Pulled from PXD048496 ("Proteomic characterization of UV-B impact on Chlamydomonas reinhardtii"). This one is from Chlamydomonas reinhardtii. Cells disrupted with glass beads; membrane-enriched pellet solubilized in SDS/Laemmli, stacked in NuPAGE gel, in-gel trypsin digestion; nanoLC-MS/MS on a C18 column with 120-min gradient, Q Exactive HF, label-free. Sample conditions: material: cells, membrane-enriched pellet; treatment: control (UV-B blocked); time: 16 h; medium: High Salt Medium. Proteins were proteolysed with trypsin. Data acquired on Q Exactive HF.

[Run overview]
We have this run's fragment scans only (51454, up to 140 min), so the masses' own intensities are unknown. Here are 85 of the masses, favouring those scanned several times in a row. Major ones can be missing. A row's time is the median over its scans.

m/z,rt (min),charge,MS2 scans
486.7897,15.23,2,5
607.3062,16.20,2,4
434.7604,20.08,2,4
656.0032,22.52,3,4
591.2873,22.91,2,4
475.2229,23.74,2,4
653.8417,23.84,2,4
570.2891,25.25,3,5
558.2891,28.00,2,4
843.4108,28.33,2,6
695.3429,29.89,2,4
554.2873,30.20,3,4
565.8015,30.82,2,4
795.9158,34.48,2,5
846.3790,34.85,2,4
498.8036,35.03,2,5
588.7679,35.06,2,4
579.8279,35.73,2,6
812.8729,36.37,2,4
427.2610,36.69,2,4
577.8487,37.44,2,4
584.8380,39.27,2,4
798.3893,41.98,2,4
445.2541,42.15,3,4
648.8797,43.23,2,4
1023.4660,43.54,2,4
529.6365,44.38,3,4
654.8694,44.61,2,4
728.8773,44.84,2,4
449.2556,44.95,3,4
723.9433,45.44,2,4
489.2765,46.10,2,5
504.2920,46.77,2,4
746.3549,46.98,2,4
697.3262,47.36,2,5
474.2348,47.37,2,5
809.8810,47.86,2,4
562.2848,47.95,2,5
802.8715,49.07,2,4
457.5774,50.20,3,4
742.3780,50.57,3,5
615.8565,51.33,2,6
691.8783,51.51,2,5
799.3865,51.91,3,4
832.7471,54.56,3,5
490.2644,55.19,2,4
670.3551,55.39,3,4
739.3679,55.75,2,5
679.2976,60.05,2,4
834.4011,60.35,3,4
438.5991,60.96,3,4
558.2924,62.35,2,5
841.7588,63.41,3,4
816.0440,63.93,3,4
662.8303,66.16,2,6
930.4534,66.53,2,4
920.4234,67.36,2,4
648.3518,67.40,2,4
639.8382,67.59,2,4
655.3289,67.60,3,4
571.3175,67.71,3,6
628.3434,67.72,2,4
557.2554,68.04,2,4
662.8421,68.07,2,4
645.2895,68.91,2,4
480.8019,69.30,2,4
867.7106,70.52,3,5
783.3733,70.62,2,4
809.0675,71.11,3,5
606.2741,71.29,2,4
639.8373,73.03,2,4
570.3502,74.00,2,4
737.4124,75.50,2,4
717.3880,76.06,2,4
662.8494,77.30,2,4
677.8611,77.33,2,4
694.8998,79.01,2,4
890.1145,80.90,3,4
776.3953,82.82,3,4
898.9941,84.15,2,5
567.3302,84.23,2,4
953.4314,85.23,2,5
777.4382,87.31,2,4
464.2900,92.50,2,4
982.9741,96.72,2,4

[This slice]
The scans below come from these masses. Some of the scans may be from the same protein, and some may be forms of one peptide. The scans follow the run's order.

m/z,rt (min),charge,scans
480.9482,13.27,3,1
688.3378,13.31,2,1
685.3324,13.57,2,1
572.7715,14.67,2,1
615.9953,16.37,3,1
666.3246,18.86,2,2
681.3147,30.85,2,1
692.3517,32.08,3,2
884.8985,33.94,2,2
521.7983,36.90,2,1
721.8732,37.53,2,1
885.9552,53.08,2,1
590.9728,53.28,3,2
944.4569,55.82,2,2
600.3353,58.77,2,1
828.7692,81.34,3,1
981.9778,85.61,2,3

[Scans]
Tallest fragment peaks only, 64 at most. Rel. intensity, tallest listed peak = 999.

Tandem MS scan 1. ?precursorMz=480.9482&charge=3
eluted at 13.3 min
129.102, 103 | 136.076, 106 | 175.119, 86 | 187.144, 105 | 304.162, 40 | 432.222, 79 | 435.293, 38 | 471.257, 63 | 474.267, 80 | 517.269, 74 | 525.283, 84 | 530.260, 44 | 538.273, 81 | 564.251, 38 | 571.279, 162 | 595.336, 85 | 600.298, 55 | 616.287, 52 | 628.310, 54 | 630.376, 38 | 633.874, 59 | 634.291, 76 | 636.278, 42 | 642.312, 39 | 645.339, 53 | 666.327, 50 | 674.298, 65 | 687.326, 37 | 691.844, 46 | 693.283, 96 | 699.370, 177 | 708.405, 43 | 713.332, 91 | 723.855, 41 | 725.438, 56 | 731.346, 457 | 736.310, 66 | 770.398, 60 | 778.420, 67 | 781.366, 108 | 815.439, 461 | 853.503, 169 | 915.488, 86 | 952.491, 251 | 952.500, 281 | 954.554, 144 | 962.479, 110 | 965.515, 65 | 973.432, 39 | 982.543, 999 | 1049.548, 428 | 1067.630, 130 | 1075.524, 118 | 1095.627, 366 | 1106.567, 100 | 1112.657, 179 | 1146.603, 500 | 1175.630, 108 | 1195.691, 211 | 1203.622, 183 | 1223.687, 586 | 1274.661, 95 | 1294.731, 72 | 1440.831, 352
Call: RRVEALQELQAK (prob. 90%)
Protein: Uncharacterized protein (CHLRE_09g416350v5, A8J513)
Annotated peaks: 129.10: y1-H2O; 595.34: b5-NH3; 699.37: y6-NH3; 725.44: b6; 853.50: b7; 954.55: a8; 965.52: b8-NH3; 982.54: b8; 1067.63: a9; 1095.63: b9; 1195.69: a10; 1223.69: b10; 1294.73: b11; 1440.83: parent
Probably mixed in: YGAPPHGGAGVGLER (3+, m/z 479.91): 175.12: y1; 304.16: y2; 474.27: y4; 815.44: y9; 952.50: y10; 1049.55: y11; 1146.60: y12; 1274.66: y14

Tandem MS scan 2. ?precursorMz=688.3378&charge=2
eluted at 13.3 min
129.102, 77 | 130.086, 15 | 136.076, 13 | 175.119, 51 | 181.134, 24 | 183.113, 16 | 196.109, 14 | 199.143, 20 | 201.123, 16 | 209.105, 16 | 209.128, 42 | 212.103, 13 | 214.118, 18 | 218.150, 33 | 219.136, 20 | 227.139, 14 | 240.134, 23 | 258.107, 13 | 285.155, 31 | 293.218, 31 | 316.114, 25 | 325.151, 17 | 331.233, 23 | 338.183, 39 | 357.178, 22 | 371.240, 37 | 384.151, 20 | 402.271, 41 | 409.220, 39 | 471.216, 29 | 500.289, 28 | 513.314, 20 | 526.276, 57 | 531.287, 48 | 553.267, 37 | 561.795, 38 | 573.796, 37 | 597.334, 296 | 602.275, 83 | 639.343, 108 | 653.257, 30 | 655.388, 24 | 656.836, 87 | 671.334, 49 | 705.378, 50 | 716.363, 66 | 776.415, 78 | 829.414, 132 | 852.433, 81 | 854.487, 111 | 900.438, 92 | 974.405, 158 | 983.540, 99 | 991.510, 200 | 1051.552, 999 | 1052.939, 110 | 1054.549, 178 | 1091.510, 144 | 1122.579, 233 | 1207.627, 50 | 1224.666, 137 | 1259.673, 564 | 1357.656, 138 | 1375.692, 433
Call: [Formyl]-KGAADEATSDALAK (prob. 30%)
Protein: Uncharacterized protein (CHLRE_13g581600v5, A8HTX7), if the peptide is right
Annotated peaks: 129.10: a1; 130.09: y1-NH3; 196.11: b2-H2O; 201.12: y2-NH3; 214.12: b2; 218.15: y2; 285.16: b3; 331.23: y3; 338.18: b4-H2O; 402.27: y4; 471.22: b5; 705.38: y7; 776.42: y8; 974.41: b10; 1091.51: y11

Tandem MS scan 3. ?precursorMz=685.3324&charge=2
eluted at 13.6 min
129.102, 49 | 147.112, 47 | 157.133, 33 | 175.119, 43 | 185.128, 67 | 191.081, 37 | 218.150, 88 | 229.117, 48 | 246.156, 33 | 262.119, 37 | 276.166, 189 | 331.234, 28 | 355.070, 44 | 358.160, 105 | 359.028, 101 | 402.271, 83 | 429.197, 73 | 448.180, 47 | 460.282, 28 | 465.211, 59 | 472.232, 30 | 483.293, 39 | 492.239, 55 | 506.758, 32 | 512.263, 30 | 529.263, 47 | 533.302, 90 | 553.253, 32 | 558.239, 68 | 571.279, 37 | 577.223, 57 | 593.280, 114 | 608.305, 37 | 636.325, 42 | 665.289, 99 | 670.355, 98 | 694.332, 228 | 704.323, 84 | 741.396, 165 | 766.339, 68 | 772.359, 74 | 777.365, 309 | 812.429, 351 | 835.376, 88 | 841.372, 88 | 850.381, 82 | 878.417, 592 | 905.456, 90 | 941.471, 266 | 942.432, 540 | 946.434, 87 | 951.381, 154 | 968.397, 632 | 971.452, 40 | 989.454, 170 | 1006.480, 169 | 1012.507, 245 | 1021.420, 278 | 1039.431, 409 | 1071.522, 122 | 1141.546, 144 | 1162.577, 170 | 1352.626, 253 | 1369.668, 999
Call: KGAADEATSDALAK with a sodium ion in place of a proton (+21.982 Da); the site is not settled (prob. 90%)
Protein: Uncharacterized protein (CHLRE_13g581600v5, A8HTX7)
Annotated peaks: 129.10: y1-H2O; 147.11: y1; 218.15: y2; 331.23: y3; 402.27: y4; 448.18: b5-NH3; 465.21: b5; 577.22: b6-NH3; 665.29: b7; 766.34: b8; 905.46: y9; 951.38: b10-NH3; 968.40: b10; 1021.42: b11-H2O; 1039.43: b11

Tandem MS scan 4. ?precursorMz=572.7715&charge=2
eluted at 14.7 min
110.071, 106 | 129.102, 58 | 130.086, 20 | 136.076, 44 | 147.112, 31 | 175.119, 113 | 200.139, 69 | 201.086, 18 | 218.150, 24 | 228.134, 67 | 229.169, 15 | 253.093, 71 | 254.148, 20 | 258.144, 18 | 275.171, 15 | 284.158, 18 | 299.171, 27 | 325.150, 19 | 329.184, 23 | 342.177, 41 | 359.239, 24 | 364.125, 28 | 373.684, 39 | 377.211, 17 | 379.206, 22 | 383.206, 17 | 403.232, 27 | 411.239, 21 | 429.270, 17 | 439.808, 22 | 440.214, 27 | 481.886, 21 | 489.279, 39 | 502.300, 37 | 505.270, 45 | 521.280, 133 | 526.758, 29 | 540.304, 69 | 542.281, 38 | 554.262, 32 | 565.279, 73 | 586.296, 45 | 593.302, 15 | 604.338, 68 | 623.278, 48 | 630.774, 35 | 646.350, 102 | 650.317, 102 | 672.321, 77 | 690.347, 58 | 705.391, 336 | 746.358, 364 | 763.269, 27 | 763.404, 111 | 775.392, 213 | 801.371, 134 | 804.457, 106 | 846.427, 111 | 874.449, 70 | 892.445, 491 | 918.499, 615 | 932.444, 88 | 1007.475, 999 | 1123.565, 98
Call: HDELEAQFR (prob. 99%)
Protein: Uncharacterized protein (CHLRE_09g416350v5, A8J513)
Annotated peaks: 110.07: imm. H; 175.12: y1; 253.09: b2; 364.13: b3-H2O; 521.28: y4; 650.32: y5; 763.40: y6; 874.45: y7-H2O; 892.45: y7; 1007.48: y8

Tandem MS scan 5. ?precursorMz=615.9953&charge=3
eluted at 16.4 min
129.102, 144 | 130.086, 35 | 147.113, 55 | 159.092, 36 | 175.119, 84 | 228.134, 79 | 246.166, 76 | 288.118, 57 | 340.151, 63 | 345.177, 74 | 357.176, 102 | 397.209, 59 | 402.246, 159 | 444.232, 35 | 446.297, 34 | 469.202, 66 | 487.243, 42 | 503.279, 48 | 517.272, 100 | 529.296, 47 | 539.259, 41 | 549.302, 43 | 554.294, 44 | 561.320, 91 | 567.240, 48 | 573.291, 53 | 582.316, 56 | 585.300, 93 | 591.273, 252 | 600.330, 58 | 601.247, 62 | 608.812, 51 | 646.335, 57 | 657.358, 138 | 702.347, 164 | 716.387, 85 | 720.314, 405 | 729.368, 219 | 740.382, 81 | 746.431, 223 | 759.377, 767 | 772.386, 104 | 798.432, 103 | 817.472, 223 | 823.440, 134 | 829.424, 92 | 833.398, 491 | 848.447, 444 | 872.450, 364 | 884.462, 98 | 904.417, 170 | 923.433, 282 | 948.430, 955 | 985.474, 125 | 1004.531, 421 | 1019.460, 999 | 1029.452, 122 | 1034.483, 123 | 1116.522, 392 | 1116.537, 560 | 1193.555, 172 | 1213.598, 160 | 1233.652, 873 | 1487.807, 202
Call: AEGTKIEWNAGKDVTVK (prob. 90%)
Protein: Uncharacterized protein (CHLRE_09g416350v5, A8J513)
Annotated peaks: 129.10: y1-H2O; 130.09: y1-NH3; 147.11: y1; 159.09: imm. W; 446.30: y4; 487.24: b5; 561.32: y5; 582.32: b6-H2O; 600.33: b6; 729.37: b7; 746.43: y7; 817.47: y8; 823.44: y15++; 1487.81: y13

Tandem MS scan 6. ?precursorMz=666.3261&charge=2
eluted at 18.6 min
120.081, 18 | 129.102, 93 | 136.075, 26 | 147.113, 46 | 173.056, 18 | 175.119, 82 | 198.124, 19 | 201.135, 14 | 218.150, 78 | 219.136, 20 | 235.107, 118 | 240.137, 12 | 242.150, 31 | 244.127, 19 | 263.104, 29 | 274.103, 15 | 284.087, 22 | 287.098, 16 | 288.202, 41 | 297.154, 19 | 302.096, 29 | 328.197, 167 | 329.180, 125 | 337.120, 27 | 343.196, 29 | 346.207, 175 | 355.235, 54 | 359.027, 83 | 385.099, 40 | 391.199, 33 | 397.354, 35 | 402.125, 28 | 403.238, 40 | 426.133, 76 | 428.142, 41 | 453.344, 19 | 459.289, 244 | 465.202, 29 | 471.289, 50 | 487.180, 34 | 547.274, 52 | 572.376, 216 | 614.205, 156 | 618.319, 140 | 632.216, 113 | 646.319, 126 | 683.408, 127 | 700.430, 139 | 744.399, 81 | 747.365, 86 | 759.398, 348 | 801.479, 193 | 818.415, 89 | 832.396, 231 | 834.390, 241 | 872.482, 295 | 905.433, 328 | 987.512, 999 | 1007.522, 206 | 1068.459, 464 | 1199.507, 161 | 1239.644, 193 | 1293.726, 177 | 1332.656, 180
Call: [Acetyl]-SGDNDTQLIQAK (prob. 99%)
Protein: Uncharacterized protein (CHLRE_09g416350v5, A8J513)
Annotated peaks: 129.10: y1-H2O; 147.11: y1; 218.15: y2; 274.10: a3; 284.09: b3-H2O; 287.10: internal-GDN; 302.10: b3; 328.20: y3-H2O; 329.18: y3-NH3; 343.20: internal-TQL; 346.21: y3; 355.24: internal-QLI; 402.13: internal-GDND; 459.29: y4; 572.38: y5; 614.21: b6-H2O; 632.22: b6; 683.41: y6-NH3; 700.43: y6; 801.48: y7

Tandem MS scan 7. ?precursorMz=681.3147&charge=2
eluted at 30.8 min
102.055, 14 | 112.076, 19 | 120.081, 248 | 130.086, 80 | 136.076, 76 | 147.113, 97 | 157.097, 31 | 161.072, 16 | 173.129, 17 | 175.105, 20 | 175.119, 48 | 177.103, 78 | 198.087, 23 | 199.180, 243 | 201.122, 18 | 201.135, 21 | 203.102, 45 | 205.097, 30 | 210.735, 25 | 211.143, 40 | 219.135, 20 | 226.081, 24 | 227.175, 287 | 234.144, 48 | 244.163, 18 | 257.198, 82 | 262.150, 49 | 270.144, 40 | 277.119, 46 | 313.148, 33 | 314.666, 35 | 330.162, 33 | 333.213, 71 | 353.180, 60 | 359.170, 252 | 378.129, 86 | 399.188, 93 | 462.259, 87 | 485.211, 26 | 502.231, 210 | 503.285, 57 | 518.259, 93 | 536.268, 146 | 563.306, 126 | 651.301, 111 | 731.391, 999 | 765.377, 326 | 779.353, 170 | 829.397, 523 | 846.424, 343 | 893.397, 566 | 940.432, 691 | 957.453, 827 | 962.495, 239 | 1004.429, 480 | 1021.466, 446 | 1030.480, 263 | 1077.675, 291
Call: [Gln->pyro-Glu]-QAGFEDPATEVSK (prob. 99%)
Protein: Uncharacterized protein (CHLRE_13g581600v5, A8HTX7)
Annotated peaks: 102.06: imm. E; 120.08: imm. F; 130.09: y1-NH3; 147.11: y1; 234.14: y2; 270.14: internal-PAT; 333.21: y3; 399.19: internal-PATE; 462.26: y4; 563.31: y5; 731.39: y7; 829.40: y8-NH3; 846.42: y8; 957.45: y9-H2O

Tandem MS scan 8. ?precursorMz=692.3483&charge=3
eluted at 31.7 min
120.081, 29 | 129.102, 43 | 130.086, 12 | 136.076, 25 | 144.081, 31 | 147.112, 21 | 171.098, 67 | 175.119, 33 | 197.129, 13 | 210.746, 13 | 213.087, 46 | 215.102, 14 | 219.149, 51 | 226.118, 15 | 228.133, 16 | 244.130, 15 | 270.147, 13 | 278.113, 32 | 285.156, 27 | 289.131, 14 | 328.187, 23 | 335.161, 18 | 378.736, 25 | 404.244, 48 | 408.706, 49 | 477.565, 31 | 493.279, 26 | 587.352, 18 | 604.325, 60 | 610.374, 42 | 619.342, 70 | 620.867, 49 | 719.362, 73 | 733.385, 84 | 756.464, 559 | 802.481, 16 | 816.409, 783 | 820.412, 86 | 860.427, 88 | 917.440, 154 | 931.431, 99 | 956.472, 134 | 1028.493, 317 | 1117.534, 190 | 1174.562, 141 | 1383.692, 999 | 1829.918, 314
Call: KDVLYNLSNPDPDAEASVK (prob. 99%)
Protein: Uncharacterized protein (CHLRE_13g581600v5, A8HTX7)
Annotated peaks: 129.10: y1-H2O; 130.09: y1-NH3; 136.08: imm. Y; 147.11: y1; 226.12: b2-H2O; 244.13: b2; 328.19: internal-DVL; 404.24: y4; 408.71: y8++; 604.33: y6; 619.34: b5; 719.36: y7; 733.39: b6; 816.41: y8; 931.43: y9; 1028.49: y10

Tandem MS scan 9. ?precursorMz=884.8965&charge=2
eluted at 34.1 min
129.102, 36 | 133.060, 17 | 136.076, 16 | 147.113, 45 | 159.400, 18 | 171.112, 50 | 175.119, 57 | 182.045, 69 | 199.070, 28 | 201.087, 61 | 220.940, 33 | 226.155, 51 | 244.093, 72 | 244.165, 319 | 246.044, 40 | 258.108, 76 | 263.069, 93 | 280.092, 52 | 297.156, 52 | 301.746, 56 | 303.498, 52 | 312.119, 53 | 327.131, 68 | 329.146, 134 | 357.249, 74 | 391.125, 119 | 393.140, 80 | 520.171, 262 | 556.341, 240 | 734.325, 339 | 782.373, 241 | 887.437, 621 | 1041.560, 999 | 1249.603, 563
Call: DM[Oxidation]QEAC[Carbamidomethyl]VVDNYALPK (prob. 90%)
Protein: 40S ribosomal protein S26 (CHLRE_16g682300v5, A0A2K3CV04)
Annotated peaks: 129.10: y1-H2O; 136.08: imm. Y; 147.11: y1; 199.07: b2-CH4SO; 226.16: y2-H2O; 244.17: y2; 263.07: b2; 327.13: b3-CH4SO; 329.15: internal-QEA; 357.25: y3; 391.13: b3; 393.14: internal-DNY; 520.17: b4

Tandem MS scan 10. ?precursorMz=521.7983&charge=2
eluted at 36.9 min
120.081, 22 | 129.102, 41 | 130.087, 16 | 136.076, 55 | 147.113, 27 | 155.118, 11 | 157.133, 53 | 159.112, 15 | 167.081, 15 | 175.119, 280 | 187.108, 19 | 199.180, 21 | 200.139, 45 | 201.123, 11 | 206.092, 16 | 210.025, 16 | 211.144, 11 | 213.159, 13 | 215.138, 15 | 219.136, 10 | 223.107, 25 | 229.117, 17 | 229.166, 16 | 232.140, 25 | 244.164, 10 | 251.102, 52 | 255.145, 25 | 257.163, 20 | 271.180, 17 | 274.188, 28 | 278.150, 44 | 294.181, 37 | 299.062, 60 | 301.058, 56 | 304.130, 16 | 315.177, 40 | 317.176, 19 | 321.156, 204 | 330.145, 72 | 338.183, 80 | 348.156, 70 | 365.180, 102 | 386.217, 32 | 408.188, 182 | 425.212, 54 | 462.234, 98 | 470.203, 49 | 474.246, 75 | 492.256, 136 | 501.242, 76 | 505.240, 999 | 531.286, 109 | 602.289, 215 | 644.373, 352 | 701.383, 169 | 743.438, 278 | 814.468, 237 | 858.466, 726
Call: ALDVLQEVR (prob. 99%)
Protein: TIP41-like protein (CHLRE_17g734150v5, A0A2K3CR83)
Annotated peaks: 157.13: a2; 175.12: y1; 257.16: y2-NH3; 274.19: y2; 531.29: y4; 644.37: y5; 743.44: y6; 858.47: y7

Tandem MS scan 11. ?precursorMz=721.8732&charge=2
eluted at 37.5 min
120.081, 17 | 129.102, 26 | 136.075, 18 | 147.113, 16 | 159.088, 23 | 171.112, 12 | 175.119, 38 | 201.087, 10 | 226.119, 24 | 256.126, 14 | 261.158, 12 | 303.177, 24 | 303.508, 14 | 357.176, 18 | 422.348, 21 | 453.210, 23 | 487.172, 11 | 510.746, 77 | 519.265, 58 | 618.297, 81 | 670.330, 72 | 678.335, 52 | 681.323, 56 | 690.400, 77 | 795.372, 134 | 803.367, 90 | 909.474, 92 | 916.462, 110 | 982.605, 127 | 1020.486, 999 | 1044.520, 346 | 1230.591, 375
Call: VLDAGAGQLWEQR (prob. 99%)
Protein: adenylate kinase (CHLRE_07g325723v5, A8JH21)
Annotated peaks: 175.12: y1; 303.18: y2; 357.18: internal-LDAG; 618.30: y4; 916.46: y7; 1044.52: y9; 1230.59: y11

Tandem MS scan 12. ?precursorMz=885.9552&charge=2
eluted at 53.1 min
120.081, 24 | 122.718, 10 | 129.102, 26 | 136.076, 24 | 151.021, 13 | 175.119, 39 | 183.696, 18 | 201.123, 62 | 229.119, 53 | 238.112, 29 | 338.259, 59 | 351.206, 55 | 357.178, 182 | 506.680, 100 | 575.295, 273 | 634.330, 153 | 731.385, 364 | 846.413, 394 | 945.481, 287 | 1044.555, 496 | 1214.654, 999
Call: DIQAEGLVVDGVSHGFK (prob. 99%)
Protein: Uncharacterized protein (CHLRE_09g416350v5, A8J513)
Annotated peaks: 120.08: imm. F; 129.10: y1-H2O; 201.12: a2; 229.12: b2; 351.21: y3; 357.18: b3; 575.30: y5; 731.39: y7; 846.41: y8; 945.48: y9; 1044.56: y10; 1214.65: y12

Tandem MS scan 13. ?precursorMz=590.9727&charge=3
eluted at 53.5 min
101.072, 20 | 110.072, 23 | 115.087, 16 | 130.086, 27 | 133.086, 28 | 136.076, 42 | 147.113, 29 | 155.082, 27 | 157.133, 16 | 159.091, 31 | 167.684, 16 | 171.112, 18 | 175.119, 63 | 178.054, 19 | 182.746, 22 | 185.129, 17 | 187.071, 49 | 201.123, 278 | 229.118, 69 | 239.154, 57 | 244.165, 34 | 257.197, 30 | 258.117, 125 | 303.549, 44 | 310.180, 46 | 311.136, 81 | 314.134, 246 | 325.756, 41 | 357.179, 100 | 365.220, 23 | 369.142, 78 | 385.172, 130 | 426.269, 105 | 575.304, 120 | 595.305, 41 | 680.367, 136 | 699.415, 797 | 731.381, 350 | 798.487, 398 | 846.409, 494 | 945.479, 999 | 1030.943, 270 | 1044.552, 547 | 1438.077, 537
Same neutral mass as scan 12, in a different charge state and at about the same time. Recurring here: that scan's b2, b3, y7, y8, y9 and y10.
Call: DIQAEGLVVDGVSHGFK (prob. 99%)
Protein: Uncharacterized protein (CHLRE_09g416350v5, A8J513)
Annotated peaks: 101.07: imm. Q; 110.07: imm. H; 130.09: y1-NH3; 147.11: y1; 171.11: internal-GL; 187.07: internal-EG; 201.12: a2; 229.12: b2; 357.18: b3; 731.38: y7; 846.41: y8; 945.48: y9; 1044.55: y10

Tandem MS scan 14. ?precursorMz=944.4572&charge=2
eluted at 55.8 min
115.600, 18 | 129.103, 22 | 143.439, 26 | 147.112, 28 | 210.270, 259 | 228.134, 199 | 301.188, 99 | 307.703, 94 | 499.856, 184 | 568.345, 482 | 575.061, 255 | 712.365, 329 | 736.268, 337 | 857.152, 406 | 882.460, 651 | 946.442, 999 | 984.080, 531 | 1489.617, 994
Call: VQWFDAC[Carbamidomethyl]VAENPAVGPK (prob. 90%)
Protein: Uncharacterized protein (CHLRE_13g581600v5, A8HTX7)
Annotated peaks: 129.10: y1-H2O; 147.11: y1; 228.13: b2; 301.19: y3; 568.35: y6; 882.46: y9

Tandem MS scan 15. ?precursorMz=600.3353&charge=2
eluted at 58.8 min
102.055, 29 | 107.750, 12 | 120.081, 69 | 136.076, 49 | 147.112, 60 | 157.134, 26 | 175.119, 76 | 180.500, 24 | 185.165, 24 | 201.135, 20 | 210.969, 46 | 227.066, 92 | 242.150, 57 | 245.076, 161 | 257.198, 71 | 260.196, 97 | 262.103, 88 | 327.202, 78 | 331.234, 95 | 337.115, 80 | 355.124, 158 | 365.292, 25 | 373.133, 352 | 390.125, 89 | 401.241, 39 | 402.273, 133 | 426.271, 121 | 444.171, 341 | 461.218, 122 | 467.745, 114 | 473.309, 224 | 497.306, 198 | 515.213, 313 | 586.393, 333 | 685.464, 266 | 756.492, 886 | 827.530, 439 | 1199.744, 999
Call: [Formyl]-SEQAAVLAAAIK (prob. 90%)
Protein: Uncharacterized protein (CHLRE_13g581600v5, A8HTX7)
Annotated peaks: 102.06: imm. E; 147.11: y1; 227.07: b2-H2O; 242.15: internal-AAV; 245.08: b2; 260.20: y2; 327.20: internal-LAAA; 331.23: y3; 355.12: b3-H2O; 373.13: b3; 402.27: y4; 444.17: b4; 473.31: y5; 515.21: b5; 586.39: y6; 685.46: y7; 756.49: y8; 827.53: y9

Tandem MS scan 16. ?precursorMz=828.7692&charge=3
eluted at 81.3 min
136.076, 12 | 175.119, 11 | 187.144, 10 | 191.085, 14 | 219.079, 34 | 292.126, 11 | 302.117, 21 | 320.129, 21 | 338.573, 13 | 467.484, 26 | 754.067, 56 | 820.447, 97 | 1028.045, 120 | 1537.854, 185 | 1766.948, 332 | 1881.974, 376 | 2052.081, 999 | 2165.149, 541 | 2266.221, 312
Call: M[Oxidation]ATLGLDQTPEEFVAGLAPPVRR (prob. 90%)
Protein: Uncharacterized protein (CHLRE_09g416350v5, A8J513)
Annotated peaks: 175.12: y1; 191.09: a2; 219.08: b2; 302.12: b3-H2O; 320.13: b3; 1537.85: y14; 1766.95: y16; 1881.97: y17; 2052.08: y19; 2165.15: y20; 2266.22: y21

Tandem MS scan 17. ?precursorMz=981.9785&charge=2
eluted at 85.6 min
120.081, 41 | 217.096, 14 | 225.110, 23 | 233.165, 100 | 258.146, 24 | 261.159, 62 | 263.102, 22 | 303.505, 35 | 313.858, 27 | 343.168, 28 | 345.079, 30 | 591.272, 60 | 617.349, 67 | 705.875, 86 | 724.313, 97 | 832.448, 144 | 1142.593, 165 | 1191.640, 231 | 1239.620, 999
Call: FLFDSNPYFTNEVLEK (prob. 90%)
Protein: Uncharacterized protein (CHLRE_09g416350v5, A8J513)
Annotated peaks: 120.08: imm. F; 233.17: a2; 258.15: y2-H2O; 261.16: b2; 263.10: internal-FD; 617.35: y5; 832.45: y7; 1142.59: y9; 1239.62: y10

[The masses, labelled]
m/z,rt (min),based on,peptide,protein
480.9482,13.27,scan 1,RRVEALQELQAK,Uncharacterized protein (A8J513)
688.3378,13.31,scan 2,[Formyl]-KGAADEATSDALAK (only a guess),"Uncharacterized protein (A8HTX7), if the peptide is right"
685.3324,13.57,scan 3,KGAADEATSDALAK with a sodium ion in place of a proton (+21.982 Da); the site is not settled,Uncharacterized protein (A8HTX7)
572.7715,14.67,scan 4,HDELEAQFR,Uncharacterized protein (A8J513)
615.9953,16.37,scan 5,AEGTKIEWNAGKDVTVK,Uncharacterized protein (A8J513)
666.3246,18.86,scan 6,[Acetyl]-SGDNDTQLIQAK,Uncharacterized protein (A8J513)
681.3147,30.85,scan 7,[Gln->pyro-Glu]-QAGFEDPATEVSK,Uncharacterized protein (A8HTX7)
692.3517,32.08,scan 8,KDVLYNLSNPDPDAEASVK,Uncharacterized protein (A8HTX7)
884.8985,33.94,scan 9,DM[Oxidation]QEAC[Carbamidomethyl]VVDNYALPK,40S ribosomal protein S26 (A0A2K3CV04)
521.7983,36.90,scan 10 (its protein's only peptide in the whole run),ALDVLQEVR,TIP41-like protein (A0A2K3CR83) (rests on one peptide)
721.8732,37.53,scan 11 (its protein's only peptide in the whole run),VLDAGAGQLWEQR,adenylate kinase (A8JH21) (rests on one peptide)
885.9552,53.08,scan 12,DIQAEGLVVDGVSHGFK,Uncharacterized protein (A8J513)
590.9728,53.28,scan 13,DIQAEGLVVDGVSHGFK,Uncharacterized protein (A8J513)
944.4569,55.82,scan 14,VQWFDAC[Carbamidomethyl]VAENPAVGPK,Uncharacterized protein (A8HTX7)
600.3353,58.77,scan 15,[Formyl]-SEQAAVLAAAIK,Uncharacterized protein (A8HTX7)
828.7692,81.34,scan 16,M[Oxidation]ATLGLDQTPEEFVAGLAPPVRR,Uncharacterized protein (A8J513)
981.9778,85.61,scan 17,FLFDSNPYFTNEVLEK,Uncharacterized protein (A8J513)

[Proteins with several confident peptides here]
- Scans 1, 4, 5, 6, 12, 13, 16 and 17: 7 peptides of Uncharacterized protein (CHLRE_09g416350v5, A8J513). These scans cover residues 2-56, 134-150, 153-168 and 183-199 of its 334 residues.
- Scans 3, 7, 8, 14 and 15: 5 peptides of Uncharacterized protein (CHLRE_13g581600v5, A8HTX7). These scans cover residues 37-55, 126-138, 219-232, 274-285 and 306-322 of its 325 residues. Scan 2 may belong here too.